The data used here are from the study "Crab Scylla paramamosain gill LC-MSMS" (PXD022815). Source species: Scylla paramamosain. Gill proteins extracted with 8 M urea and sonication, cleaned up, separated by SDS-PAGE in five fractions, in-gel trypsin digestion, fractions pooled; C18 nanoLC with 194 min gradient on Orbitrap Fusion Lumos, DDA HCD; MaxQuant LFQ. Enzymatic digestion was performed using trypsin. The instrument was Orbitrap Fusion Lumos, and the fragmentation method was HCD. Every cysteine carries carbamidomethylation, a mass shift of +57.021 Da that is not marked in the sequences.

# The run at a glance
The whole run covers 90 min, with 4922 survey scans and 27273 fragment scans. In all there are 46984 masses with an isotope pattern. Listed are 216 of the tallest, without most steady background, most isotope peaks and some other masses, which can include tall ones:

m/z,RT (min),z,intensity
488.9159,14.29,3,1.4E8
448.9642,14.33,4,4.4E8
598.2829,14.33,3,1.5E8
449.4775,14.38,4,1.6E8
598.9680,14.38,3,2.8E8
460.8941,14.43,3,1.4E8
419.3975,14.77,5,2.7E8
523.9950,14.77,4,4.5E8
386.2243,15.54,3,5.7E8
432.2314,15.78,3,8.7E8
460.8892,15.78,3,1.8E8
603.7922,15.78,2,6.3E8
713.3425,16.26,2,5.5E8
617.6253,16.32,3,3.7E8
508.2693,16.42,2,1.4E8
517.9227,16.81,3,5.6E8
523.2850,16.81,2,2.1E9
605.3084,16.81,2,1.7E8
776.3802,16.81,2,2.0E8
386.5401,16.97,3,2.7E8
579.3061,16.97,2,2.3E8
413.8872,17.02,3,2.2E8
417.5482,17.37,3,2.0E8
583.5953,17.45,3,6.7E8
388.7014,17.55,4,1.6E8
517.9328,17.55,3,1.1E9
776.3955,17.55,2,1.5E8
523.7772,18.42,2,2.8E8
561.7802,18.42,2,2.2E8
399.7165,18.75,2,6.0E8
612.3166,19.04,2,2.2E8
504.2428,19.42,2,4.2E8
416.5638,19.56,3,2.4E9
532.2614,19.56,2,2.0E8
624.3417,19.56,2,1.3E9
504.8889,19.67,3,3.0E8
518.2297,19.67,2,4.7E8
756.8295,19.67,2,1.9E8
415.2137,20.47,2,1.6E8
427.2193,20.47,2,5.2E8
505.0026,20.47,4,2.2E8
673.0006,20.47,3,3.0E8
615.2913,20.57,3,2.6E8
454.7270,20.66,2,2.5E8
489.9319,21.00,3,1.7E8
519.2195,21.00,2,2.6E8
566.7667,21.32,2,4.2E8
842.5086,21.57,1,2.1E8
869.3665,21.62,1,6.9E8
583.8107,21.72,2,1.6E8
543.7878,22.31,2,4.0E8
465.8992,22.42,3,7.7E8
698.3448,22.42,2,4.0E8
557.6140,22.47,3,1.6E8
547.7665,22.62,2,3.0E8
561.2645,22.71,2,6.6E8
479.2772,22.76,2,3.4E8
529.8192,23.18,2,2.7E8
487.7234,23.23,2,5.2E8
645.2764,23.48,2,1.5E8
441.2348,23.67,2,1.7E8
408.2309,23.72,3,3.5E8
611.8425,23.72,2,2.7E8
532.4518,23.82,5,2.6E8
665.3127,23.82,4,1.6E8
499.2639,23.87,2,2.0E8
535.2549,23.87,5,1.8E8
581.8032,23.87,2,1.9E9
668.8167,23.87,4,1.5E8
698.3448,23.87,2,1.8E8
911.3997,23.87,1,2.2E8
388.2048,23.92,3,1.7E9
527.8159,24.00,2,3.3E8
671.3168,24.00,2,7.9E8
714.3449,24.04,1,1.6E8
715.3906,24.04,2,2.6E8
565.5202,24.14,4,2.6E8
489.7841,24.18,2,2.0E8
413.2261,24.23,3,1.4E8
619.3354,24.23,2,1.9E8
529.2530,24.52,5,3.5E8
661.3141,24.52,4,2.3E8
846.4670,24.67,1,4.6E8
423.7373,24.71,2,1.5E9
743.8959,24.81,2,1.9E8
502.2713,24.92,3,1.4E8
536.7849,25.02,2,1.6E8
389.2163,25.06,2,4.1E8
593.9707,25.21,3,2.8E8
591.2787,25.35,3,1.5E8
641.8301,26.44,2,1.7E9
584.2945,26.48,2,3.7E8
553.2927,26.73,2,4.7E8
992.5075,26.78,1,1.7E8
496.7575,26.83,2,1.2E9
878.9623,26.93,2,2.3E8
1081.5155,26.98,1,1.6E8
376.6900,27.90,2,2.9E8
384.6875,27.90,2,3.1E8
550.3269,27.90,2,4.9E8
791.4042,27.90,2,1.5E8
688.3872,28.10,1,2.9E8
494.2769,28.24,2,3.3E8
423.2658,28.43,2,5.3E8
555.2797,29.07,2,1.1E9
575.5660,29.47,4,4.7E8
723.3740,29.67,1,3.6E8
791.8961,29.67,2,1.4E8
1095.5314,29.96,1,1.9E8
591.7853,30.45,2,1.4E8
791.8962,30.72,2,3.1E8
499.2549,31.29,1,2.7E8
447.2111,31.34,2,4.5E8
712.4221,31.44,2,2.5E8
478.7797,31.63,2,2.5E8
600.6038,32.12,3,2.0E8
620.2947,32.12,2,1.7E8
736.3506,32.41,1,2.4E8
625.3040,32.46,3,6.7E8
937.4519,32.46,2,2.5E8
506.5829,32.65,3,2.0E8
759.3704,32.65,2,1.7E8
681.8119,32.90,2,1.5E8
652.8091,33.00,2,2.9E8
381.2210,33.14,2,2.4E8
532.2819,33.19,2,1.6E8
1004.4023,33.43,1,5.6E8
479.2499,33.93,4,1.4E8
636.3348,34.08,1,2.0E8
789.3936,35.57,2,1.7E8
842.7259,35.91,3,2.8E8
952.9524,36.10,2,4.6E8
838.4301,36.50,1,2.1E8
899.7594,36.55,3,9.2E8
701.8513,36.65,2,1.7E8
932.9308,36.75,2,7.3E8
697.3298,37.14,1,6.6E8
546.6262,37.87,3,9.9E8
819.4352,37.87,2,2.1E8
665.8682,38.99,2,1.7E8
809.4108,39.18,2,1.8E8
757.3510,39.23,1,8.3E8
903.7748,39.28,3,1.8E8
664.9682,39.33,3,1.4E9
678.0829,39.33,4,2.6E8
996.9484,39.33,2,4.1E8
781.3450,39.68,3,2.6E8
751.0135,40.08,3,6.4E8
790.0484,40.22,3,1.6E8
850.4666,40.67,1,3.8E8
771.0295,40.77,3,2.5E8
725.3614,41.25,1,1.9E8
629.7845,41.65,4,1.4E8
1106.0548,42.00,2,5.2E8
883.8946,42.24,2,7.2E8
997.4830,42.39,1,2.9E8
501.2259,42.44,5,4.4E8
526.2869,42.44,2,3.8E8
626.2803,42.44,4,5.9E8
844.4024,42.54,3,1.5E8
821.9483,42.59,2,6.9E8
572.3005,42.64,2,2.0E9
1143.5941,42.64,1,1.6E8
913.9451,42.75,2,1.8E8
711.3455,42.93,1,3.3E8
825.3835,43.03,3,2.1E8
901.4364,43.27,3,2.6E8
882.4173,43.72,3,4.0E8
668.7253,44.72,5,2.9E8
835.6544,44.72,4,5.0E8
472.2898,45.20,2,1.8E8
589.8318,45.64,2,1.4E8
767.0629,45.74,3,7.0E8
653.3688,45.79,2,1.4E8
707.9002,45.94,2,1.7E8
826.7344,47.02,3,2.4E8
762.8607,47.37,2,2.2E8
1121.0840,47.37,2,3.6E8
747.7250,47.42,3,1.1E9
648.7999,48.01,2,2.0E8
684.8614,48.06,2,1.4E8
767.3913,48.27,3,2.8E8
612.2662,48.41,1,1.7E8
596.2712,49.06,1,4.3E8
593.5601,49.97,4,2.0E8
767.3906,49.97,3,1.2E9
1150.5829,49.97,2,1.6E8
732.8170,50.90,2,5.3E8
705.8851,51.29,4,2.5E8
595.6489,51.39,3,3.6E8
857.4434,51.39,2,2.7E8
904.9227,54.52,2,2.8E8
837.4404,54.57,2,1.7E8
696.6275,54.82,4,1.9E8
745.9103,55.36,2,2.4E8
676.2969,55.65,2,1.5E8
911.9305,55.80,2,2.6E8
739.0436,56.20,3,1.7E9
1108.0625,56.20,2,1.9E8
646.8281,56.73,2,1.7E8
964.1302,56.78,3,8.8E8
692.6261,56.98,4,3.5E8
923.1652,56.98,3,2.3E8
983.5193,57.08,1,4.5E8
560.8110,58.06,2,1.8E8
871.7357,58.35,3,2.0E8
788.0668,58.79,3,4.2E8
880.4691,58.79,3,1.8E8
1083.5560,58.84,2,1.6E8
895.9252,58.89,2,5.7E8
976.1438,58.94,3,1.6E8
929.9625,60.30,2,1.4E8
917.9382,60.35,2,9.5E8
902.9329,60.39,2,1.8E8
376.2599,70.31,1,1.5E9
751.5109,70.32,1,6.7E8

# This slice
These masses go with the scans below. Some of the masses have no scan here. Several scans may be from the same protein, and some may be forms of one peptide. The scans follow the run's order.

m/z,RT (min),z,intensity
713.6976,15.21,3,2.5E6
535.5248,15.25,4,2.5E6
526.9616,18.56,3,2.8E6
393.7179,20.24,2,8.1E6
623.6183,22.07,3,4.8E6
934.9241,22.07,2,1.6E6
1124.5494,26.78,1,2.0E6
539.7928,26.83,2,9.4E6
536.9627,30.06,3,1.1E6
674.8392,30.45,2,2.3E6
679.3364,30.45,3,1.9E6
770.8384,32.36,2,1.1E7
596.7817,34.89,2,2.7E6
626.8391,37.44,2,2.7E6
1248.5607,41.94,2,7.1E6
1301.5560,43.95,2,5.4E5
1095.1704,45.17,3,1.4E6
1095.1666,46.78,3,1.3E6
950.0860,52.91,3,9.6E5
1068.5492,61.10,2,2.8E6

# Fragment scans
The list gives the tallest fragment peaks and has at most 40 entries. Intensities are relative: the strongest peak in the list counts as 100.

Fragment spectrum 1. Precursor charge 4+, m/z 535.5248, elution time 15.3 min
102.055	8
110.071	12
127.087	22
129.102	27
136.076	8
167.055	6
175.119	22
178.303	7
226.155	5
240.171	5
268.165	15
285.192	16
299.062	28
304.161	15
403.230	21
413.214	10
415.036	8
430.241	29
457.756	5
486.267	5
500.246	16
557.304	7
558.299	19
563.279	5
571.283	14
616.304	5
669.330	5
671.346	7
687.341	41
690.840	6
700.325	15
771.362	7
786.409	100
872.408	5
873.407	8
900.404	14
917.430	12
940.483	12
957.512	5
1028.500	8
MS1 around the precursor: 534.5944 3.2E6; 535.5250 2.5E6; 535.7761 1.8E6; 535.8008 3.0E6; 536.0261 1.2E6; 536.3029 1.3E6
Best hit: DRVEAEAEKPPTGANK(+43.01)VER - 0.90
From: protein-glutamine gamma-glutamyltransferase (O3P69_015979, A0AAW0T978)
Assigned peaks: 175.119 = y1 | 403.230 = y3 | 500.246 = b4 | 700.325 = b6 | 304.161 = y2 | 571.283 = b5 | 900.404 = b8 | 1028.500 = b9 | 102.055 = imm. E | 671.346 = y5-NH3 | 771.362 = b7 | 557.304 = y4-NH3 | 690.840 = b13²⁺ | 563.279 = b10²⁺ | 872.408 = a8

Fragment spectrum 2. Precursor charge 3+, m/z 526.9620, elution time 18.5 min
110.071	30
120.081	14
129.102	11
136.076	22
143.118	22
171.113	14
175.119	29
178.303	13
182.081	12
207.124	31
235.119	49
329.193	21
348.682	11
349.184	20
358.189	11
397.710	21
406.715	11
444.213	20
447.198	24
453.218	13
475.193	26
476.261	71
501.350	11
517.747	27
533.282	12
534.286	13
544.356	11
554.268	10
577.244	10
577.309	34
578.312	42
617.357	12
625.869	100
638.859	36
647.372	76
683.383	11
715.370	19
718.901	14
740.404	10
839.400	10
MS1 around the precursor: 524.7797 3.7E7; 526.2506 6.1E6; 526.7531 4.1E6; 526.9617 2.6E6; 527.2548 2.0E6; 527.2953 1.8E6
Best hit: VADPERGNPVK(+43.01)VVR - 0.35
From: protein-glutamine gamma-glutamyltransferase (O3P69_015979, A0AAW0T978), if the peptide is right
Assigned peaks: 647.372 = y11²⁺ | 638.859 = y11-NH3²⁺ | 175.119 = y1 | 143.118 = a2 | 171.113 = b2 | 544.356 = y4 | 740.404 = y13²⁺ | 839.400 = b8 | 554.268 = int(PERGN)

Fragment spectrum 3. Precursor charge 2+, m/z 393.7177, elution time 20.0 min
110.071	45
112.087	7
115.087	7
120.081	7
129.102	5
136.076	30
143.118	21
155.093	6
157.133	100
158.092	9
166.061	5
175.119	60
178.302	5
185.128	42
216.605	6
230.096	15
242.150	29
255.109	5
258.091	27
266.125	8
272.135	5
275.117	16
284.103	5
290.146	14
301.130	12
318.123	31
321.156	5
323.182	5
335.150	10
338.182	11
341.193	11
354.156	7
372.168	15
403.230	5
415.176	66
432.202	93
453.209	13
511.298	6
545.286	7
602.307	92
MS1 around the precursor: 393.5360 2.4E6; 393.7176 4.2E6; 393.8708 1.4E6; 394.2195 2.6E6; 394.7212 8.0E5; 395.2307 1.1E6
Best hit: ALGIPCR - 0.50; ALGLPCR - 0.50
From: protein-glutamine gamma-glutamyltransferase (O3P69_015979, A0AAW0T978)
Assigned peaks, assuming the first: 157.133 = a2 | 432.202 = y3 | 602.307 = y5 | 415.176 = y3-NH3 | 175.119 = y1 | 185.128 = b2 | 318.123 = y2-NH3 | 242.150 = b3 | 258.091 = int(PC) | 230.096 = int(PC-CO) | 335.150 = y2 | 158.092 = y1-NH3 | 112.087 = imm. R-NH3 | 545.286 = y4

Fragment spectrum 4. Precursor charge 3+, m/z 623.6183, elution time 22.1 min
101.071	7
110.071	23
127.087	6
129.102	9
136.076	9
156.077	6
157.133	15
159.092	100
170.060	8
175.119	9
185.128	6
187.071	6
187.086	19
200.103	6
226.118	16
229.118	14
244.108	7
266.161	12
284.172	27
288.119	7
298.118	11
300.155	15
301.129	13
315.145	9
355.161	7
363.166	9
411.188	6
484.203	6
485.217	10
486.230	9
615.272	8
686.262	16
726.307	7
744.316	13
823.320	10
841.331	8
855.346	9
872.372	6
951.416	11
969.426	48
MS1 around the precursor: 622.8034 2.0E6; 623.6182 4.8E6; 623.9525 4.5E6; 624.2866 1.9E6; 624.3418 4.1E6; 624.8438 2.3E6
Best hit: GGWQAIDATPQEESDHK - 0.99
From: protein-glutamine gamma-glutamyltransferase (O3P69_015979, A0AAW0T978)
Assigned peaks: 159.092 = imm. W | 969.426 = y8 | 284.172 = y2 | 110.071 = imm. H | 686.262 = int(PQEESD) | 226.118 = int(PQ) | 157.133 = int(AI-CO) | 300.155 = int(AID) | 229.118 = int(ID) | 744.316 = y6 | 301.129 = b3 | 266.161 = y2-H2O | 951.416 = y8-H2O | 485.217 = y8²⁺ | 129.102 = y1-H2O | 855.346 = y7-NH3 | 315.145 = int(WQ) | 486.230 = y4 | 615.272 = y5 | 244.108 = int(GW) | 355.161 = int(PQE) | 288.119 = int(DAT) | 101.071 = imm. Q | 726.307 = y6-H2O | 187.071 = int(DA) | 185.128 = int(AI) | 872.372 = y7 | 200.103 = y3²⁺ | 484.203 = int(PQEE)

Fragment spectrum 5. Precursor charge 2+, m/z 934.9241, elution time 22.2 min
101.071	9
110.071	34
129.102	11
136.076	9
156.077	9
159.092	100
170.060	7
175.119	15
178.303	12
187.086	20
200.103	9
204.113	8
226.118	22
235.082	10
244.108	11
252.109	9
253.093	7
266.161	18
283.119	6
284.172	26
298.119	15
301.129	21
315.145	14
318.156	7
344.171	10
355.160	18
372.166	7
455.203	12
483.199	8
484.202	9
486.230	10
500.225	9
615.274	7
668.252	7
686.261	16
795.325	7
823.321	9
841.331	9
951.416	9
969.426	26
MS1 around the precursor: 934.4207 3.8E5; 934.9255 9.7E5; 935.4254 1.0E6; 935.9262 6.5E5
The same neutral mass as scan 4, at another charge and at about the same time. Shared peaks include that scan's b3, y2, y4, y5 and y8.
Best hit: GGWQAIDATPQEESDHK - 0.90
From: protein-glutamine gamma-glutamyltransferase (O3P69_015979, A0AAW0T978)
Assigned peaks: 159.092 = imm. W | 110.071 = imm. H | 284.172 = y2 | 969.426 = y8 | 226.118 = int(PQ) | 301.129 = b3 | 355.160 = int(PQE) | 266.161 = y2-H2O | 686.261 = int(PQEESD) | 315.145 = int(WQ) | 129.102 = y1-H2O | 244.108 = int(GW) | 486.230 = y4 | 484.202 = int(PQEE) | 500.225 = b5 | 101.071 = imm. Q | 200.103 = int(QA) | 951.416 = y8-H2O | 483.199 = b5-NH3 | 372.166 = int(GWQ) | 615.274 = y5 | 253.093 = int(DH) | 283.119 = b3-H2O

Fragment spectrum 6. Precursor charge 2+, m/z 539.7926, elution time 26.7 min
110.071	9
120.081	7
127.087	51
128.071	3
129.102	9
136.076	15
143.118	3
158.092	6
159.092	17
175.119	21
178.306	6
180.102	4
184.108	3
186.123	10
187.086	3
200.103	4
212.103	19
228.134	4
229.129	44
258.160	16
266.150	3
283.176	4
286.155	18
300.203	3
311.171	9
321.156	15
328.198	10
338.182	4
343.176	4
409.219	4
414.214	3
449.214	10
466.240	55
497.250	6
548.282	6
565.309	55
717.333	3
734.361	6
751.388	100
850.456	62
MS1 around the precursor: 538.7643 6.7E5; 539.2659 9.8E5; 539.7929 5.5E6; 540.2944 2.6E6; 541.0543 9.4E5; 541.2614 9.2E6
Best hit: GK(+43.01)VWVGAYR - 0.80; (+43.01)-GKVWVGAYR - 0.10
From: protein-glutamine gamma-glutamyltransferase (O3P69_015979, A0AAW0T978)
Assigned peaks, assuming the first: 751.388 = y6 | 850.456 = y7 | 565.309 = y5 | 466.240 = y4 | 229.129 = b2 | 175.119 = y1 | 212.103 = b2-NH3 | 286.155 = int(VW) | 159.092 = imm. W | 258.160 = int(VW-CO) | 136.076 = imm. Y | 321.156 = y2-NH3 | 449.214 = y4-NH3 | 328.198 = b3 | 311.171 = b3-NH3 | 734.361 = y6-NH3 | 158.092 = y1-NH3 | 548.282 = y5-NH3 | 497.250 = b4-NH3 | 343.176 = int(WVG) | 338.182 = y2 | 409.219 = y3 | 228.134 = int(VGA) | 414.214 = int(WVGA) | 300.203 = a3

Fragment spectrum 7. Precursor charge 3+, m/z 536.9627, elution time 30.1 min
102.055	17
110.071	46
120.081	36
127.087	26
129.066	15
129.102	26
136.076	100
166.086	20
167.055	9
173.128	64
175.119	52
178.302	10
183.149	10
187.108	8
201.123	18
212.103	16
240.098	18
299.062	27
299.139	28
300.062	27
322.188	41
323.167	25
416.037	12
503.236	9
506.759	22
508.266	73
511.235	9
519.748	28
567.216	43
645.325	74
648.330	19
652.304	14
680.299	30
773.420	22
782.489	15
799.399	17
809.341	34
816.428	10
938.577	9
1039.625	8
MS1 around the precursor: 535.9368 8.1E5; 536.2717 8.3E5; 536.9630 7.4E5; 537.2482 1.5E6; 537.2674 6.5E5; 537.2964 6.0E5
Best hit: no peptide assigned

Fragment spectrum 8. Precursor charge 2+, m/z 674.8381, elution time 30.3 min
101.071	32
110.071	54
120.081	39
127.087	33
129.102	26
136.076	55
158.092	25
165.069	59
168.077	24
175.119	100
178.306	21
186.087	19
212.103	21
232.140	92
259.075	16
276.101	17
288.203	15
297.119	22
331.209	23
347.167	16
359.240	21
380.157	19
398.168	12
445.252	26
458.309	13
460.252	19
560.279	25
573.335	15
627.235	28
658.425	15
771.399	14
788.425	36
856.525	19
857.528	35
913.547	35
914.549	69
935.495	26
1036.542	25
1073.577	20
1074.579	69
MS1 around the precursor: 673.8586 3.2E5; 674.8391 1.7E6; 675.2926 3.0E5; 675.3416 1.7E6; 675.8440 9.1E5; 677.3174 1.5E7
Best hit: M(+15.99)QCGPTSLVAIR - 0.99
From: protein-glutamine gamma-glutamyltransferase (O3P69_015979, A0AAW0T978)
Assigned peaks: 175.119 = y1 | 913.547 = y9 | 101.071 = imm. Q | 158.092 = y1-NH3 | 359.240 = y3 | 212.103 = b2-CH4SO | 1073.577 = y10 | 856.525 = y8 | 276.101 = b2 | 259.075 = b2-NH3 | 658.425 = y6 | 288.203 = y2 | 458.309 = y4

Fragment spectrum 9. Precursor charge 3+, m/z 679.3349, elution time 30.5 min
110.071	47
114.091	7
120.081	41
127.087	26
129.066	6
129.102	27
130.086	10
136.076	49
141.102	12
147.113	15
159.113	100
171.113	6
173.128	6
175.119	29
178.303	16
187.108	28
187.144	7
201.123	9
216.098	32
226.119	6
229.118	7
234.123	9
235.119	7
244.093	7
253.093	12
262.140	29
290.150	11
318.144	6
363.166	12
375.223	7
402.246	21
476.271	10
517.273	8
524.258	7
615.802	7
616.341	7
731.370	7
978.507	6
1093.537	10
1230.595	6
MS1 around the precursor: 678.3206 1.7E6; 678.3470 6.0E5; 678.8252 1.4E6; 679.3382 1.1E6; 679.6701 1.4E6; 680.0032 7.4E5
Best hit: SVTNFVSAHDTNSSLTIDK - 0.90
From: protein-glutamine gamma-glutamyltransferase (O3P69_015979, A0AAW0T978)
Assigned peaks: 159.113 = a2 | 110.071 = imm. H | 120.081 = imm. F | 216.098 = int(TN) | 262.140 = y2 | 187.108 = b2 | 129.102 = y1-H2O | 147.113 = y1 | 363.166 = int(TNF) | 253.093 = int(HD) | 476.271 = y4 | 1093.537 = y10 | 130.086 = y1-NH3 | 201.123 = int(VT) | 615.802 = y11²⁺ | 229.118 = int(ID) | 375.223 = y3 | 978.507 = y9 | 173.128 = int(VT-CO) | 1230.595 = y11

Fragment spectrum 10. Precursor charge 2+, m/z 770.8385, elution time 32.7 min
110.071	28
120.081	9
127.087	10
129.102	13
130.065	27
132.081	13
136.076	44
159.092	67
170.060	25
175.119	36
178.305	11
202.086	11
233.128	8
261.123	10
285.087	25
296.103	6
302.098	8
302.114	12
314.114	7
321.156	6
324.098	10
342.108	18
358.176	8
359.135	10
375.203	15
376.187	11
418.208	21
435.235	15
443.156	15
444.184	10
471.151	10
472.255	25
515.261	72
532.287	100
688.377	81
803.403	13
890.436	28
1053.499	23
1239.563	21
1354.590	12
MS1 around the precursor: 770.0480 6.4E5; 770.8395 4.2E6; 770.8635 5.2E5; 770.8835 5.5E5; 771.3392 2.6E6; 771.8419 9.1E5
Best hit: WDGEYSDGVPPYR - 0.99
From: protein-glutamine gamma-glutamyltransferase (O3P69_015979, A0AAW0T978)
Assigned peaks: 532.287 = y4 | 688.377 = y6 | 515.261 = y4-NH3 | 159.092 = imm. W | 136.076 = imm. Y | 175.119 = y1 | 890.436 = y8 | 1053.499 = y9 | 1239.563 = y11 | 418.208 = y3-NH3 | 435.235 = y3 | 803.403 = y7 | 302.114 = b2 | 1354.590 = y12 | 261.123 = int(PY) | 359.135 = b3 | 233.128 = int(PY-CO) | 302.098 = int(DGE) | 358.176 = int(PPY) | 321.156 = y2-NH3

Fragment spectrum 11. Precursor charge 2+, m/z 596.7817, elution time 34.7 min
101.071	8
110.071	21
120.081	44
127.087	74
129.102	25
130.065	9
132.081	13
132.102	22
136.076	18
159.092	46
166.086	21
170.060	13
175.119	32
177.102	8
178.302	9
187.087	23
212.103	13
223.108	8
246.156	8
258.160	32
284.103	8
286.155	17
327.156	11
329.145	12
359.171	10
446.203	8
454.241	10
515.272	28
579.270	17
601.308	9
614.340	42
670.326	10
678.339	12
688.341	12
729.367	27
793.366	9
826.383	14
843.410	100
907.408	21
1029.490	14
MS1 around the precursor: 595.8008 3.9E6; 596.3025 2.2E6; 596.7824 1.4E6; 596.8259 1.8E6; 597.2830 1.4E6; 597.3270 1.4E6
Best hit: VWNDVWM(+15.99)AR - 0.98
From: protein-glutamine gamma-glutamyltransferase (O3P69_015979, A0AAW0T978)
Assigned peaks: 843.410 = y7-CH4SO | 159.092 = imm. W | 614.340 = y5-CH4SO | 258.160 = a2 | 175.119 = y1 | 515.272 = y4-CH4SO | 729.367 = y6-CH4SO | 907.408 = y7 | 286.155 = b2 | 579.270 = y4 | 1029.490 = y8-CH4SO | 678.339 = y5 | 329.145 = int(NDV) | 793.366 = y6 | 246.156 = y2

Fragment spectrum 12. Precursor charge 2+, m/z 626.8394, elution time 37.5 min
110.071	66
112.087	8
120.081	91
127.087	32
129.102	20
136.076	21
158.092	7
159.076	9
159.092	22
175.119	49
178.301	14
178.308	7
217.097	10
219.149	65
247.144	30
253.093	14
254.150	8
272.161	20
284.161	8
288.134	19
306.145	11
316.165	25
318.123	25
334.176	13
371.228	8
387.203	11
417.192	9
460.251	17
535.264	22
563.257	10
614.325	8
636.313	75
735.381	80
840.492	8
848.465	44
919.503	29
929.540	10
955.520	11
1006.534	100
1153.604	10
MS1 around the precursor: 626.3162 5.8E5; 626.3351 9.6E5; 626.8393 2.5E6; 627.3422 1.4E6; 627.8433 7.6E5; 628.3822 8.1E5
Best hit: VFSALVTTVCR - 0.99
From: protein-glutamine gamma-glutamyltransferase (O3P69_015979, A0AAW0T978)
Assigned peaks: 1006.534 = y9 | 120.081 = imm. F | 735.381 = y6 | 636.313 = y5 | 219.149 = a2 | 175.119 = y1 | 848.465 = y7 | 247.144 = b2 | 919.503 = y8 | 318.123 = y2-NH3 | 316.165 = b3-H2O | 535.264 = y4 | 272.161 = int(SAL) | 288.134 = int(FSA-H2O) | 460.251 = y8²⁺ | 334.176 = b3 | 306.145 = int(FSA) | 387.203 = b4-H2O | 1153.604 = y10 | 417.192 = y3-NH3 | 159.076 = int(SA) | 254.150 = int(SAL-H2O) | 112.087 = imm. R-NH3 | 371.228 = int(SALV) | 158.092 = y1-NH3

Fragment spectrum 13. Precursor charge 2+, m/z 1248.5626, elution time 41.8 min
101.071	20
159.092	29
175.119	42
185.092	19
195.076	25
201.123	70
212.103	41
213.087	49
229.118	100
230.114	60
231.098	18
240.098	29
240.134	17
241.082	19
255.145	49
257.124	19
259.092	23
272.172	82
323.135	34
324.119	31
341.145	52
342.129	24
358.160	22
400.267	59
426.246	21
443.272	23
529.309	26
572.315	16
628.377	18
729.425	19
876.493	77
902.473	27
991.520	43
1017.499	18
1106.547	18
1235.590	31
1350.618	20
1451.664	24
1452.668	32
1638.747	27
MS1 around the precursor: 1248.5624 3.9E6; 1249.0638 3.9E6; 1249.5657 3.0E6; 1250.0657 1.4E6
Best hit: not identified

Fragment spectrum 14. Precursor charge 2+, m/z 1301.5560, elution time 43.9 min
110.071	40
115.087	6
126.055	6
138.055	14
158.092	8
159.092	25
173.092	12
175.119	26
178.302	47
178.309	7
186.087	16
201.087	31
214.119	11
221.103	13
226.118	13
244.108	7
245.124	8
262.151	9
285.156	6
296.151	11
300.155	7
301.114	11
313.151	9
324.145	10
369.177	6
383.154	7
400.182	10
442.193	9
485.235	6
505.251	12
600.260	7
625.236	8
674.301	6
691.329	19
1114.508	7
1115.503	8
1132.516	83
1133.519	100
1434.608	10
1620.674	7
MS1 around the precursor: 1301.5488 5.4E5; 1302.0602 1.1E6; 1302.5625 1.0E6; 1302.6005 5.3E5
Best hit: AEVNADVM(+15.99)HWGEDPQSEWGWSR - 0.90
From: protein-glutamine gamma-glutamyltransferase (O3P69_015979, A0AAW0T978)
Assigned peaks: 1133.519 = y9 iso1 | 1132.516 = y9 | 110.071 = imm. H | 201.087 = b2 | 175.119 = y1 | 159.092 = imm. W | 691.329 = y5 | 186.087 = int(NA) | 226.118 = int(PQ) | 173.092 = a2 | 505.251 = y4 | 296.151 = int(HW-CO) | 214.119 = int(VN) | 301.114 = int(NAD) | 324.145 = int(HW) | 400.182 = int(VNAD) | 313.151 = int(PQS) | 442.193 = int(PQSE) | 262.151 = y2 | 245.124 = y2-NH3 | 158.092 = y1-NH3 | 1115.503 = y9-H2O iso1 | 300.155 = b3 | 600.260 = b6 | 244.108 = int(WG) | 1114.508 = y9-H2O | 674.301 = y5-NH3 | 485.235 = b5 | 285.156 = int(VNA)

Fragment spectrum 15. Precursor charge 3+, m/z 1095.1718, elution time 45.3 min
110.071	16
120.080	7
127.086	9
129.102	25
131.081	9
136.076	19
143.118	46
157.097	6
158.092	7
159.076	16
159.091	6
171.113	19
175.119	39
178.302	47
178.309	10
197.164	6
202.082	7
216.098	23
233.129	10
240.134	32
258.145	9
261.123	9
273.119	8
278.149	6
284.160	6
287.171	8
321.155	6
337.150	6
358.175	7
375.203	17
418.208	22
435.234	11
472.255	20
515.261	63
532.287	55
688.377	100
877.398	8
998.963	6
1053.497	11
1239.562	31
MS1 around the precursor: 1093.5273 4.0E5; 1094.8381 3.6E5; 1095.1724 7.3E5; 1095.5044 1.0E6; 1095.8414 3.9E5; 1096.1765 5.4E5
Best hit: GISAGVNSSDENGVLEGRWDGEYSDGVPPYR with an M+1 precursor - 0.90
From: protein-glutamine gamma-glutamyltransferase (O3P69_015979, A0AAW0T978)
Assigned peaks: 688.377 = y6 | 515.261 = y4-NH3 | 532.287 = y4 | 143.118 = a2 | 175.119 = y1 | 240.134 = b3-H2O | 1239.562 = y11 | 129.102 = int(GV-CO) | 216.098 = int(SAG) | 418.208 = y3-NH3 | 136.076 = imm. Y | 171.113 = b2 | 159.076 = int(SA) | 435.234 = y3 | 1053.497 = y9 | 233.129 = int(PY-CO) | 258.145 = b3 | 261.123 = int(PY) | 131.081 = int(SA-CO) | 877.398 = y15²⁺ | 202.082 = int(NS) | 358.175 = int(PPY) | 158.092 = y1-NH3 | 157.097 = int(GV) | 321.155 = y2-NH3 | 159.091 = imm. W

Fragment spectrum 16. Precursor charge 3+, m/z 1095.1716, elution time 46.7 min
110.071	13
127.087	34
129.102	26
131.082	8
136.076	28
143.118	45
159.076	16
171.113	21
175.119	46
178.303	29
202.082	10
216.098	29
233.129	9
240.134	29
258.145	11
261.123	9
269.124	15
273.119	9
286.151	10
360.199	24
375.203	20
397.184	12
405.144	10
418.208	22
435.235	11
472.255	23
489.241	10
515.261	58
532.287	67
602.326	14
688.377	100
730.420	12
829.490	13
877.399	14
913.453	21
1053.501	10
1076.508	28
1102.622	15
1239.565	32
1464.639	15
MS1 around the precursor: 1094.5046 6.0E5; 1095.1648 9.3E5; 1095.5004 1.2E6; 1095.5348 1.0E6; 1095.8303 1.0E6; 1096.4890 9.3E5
Best hit: GISAGVNSSDENGVLEGRWDGEYSDGVPPYR with an M+1 precursor - 0.85
From: protein-glutamine gamma-glutamyltransferase (O3P69_015979, A0AAW0T978)
Assigned peaks: 688.377 = y6 | 532.287 = y4 | 515.261 = y4-NH3 | 175.119 = y1 | 143.118 = a2 | 1239.565 = y11 | 240.134 = b3-H2O | 216.098 = int(SAG) | 1076.508 = y19²⁺ | 136.076 = imm. Y | 418.208 = y3-NH3 | 171.113 = b2 | 159.076 = int(SA) | 1464.639 = b29-NH3²⁺ | 877.399 = y15²⁺ | 258.145 = b3 | 435.235 = y3 | 1053.501 = y9 | 202.082 = int(NS) | 233.129 = int(PY-CO) | 261.123 = int(PY) | 131.082 = int(SA-CO)

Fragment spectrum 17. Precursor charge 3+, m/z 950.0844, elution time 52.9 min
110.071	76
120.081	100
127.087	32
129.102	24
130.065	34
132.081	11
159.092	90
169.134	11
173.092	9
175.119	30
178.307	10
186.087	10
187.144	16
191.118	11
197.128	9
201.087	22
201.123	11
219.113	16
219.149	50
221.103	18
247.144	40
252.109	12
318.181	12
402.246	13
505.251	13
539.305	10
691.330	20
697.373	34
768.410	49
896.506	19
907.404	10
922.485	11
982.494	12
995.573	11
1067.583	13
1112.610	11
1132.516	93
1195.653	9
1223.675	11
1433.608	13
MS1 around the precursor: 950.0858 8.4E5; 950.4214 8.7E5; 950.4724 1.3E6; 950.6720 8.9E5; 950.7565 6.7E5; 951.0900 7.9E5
Compared with scan 14, this peptide measures about 246.13 Da heavier. Shared peaks include that scan's y1, y4, y5 and y9.
Best hit: VFAEVNADVM(+15.99)HWGEDPQSEWGWSR - 0.90
From: protein-glutamine gamma-glutamyltransferase (O3P69_015979, A0AAW0T978)
Assigned peaks: 120.081 = imm. F | 1132.516 = y9 | 159.092 = imm. W | 110.071 = imm. H | 219.149 = a2 | 247.144 = b2 | 175.119 = y1 | 201.087 = int(AE) | 691.330 = y5 | 219.113 = int(FA) | 1433.608 = y12 | 505.251 = y4 | 318.181 = b3 | 191.118 = int(FA-CO) | 186.087 = int(NA) | 907.404 = y7 | 173.092 = int(AE-CO)

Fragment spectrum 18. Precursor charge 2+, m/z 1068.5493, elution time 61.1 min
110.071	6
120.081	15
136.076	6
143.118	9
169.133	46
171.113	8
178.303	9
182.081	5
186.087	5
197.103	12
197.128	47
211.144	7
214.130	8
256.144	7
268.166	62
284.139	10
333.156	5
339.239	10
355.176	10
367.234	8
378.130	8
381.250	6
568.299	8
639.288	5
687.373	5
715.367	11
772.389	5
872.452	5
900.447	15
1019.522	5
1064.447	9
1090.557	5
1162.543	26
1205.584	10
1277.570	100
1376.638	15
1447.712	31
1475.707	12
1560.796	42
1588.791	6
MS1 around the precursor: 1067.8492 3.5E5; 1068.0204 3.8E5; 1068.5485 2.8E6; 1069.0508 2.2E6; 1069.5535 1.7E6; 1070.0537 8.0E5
Best hit: GRPWAFGQFDDVVLPVAVY - 0.99
From: protein-glutamine gamma-glutamyltransferase (O3P69_015979, A0AAW0T978)
Assigned peaks: 1277.570 = b11 | 268.166 = int(PVA) | 197.128 = int(PV) | 169.133 = int(PV-CO) | 1560.796 = a14 | 1447.712 = a13 | 1162.543 = b10 | 900.447 = b8 | 1376.638 = b12 | 120.081 = imm. F | 1475.707 = b13 | 197.103 = b2-NH3 | 715.367 = b6 | 355.176 = int(PWA) | 284.139 = int(PW) | 143.118 = int(VA-CO) | 171.113 = int(VA) | 568.299 = b5 | 214.130 = b2 | 378.130 = int(FDD) | 367.234 = int(PVAV) | 211.144 = int(LP) | 256.144 = int(PW-CO) | 1588.791 = b14 | 136.076 = imm. Y | 381.250 = int(LPVA) | 182.081 = y1 | 333.156 = int(FGQ) | 872.452 = a8 | 772.389 = b7 | 186.087 = int(GQ) | 687.373 = a6 | 639.288 = b11²⁺

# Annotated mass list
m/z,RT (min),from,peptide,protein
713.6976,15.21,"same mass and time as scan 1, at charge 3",DRVEAEAEKPPTGANK(+43.01)VER,protein-glutamine gamma-glutamyltransferase (A0AAW0T978)
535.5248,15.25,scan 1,DRVEAEAEKPPTGANK(+43.01)VER,protein-glutamine gamma-glutamyltransferase (A0AAW0T978)
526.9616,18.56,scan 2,VADPERGNPVK(+43.01)VVR (only a guess),"protein-glutamine gamma-glutamyltransferase (A0AAW0T978), if the peptide is right"
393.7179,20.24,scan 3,ALGIPCR (I or L uncertain),protein-glutamine gamma-glutamyltransferase (A0AAW0T978)
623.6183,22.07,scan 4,GGWQAIDATPQEESDHK,protein-glutamine gamma-glutamyltransferase (A0AAW0T978)
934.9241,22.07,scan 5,GGWQAIDATPQEESDHK,protein-glutamine gamma-glutamyltransferase (A0AAW0T978)
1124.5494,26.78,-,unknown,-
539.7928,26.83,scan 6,GK(+43.01)VWVGAYR (site uncertain),protein-glutamine gamma-glutamyltransferase (A0AAW0T978)
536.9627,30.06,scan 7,unknown,-
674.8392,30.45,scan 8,M(+15.99)QCGPTSLVAIR,protein-glutamine gamma-glutamyltransferase (A0AAW0T978)
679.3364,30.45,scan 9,SVTNFVSAHDTNSSLTIDK,protein-glutamine gamma-glutamyltransferase (A0AAW0T978)
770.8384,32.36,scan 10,WDGEYSDGVPPYR,protein-glutamine gamma-glutamyltransferase (A0AAW0T978)
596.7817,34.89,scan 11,VWNDVWM(+15.99)AR,protein-glutamine gamma-glutamyltransferase (A0AAW0T978)
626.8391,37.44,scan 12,VFSALVTTVCR,protein-glutamine gamma-glutamyltransferase (A0AAW0T978)
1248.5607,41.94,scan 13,unknown,-
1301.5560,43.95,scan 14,AEVNADVM(+15.99)HWGEDPQSEWGWSR,protein-glutamine gamma-glutamyltransferase (A0AAW0T978)
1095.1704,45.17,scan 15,GISAGVNSSDENGVLEGRWDGEYSDGVPPYR with an M+1 precursor,protein-glutamine gamma-glutamyltransferase (A0AAW0T978)
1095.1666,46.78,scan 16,GISAGVNSSDENGVLEGRWDGEYSDGVPPYR with an M+1 precursor,protein-glutamine gamma-glutamyltransferase (A0AAW0T978)
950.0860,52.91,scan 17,VFAEVNADVM(+15.99)HWGEDPQSEWGWSR,protein-glutamine gamma-glutamyltransferase (A0AAW0T978)
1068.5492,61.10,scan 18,GRPWAFGQFDDVVLPVAVY,protein-glutamine gamma-glutamyltransferase (A0AAW0T978)

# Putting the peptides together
- Scans 1, 3, 4, 5, 6, 8, 9, 10, 11, 12, 14, 15, 16, 17 and 18: 13 peptides of protein-glutamine gamma-glutamyltransferase (O3P69_015979, A0AAW0T978). These scans cover residues 29-47, 217-225, 229-247, 268-298, 324-360, 386-394, 402-430 and 443-466 of its 751 residues. Scan 2 may belong here too.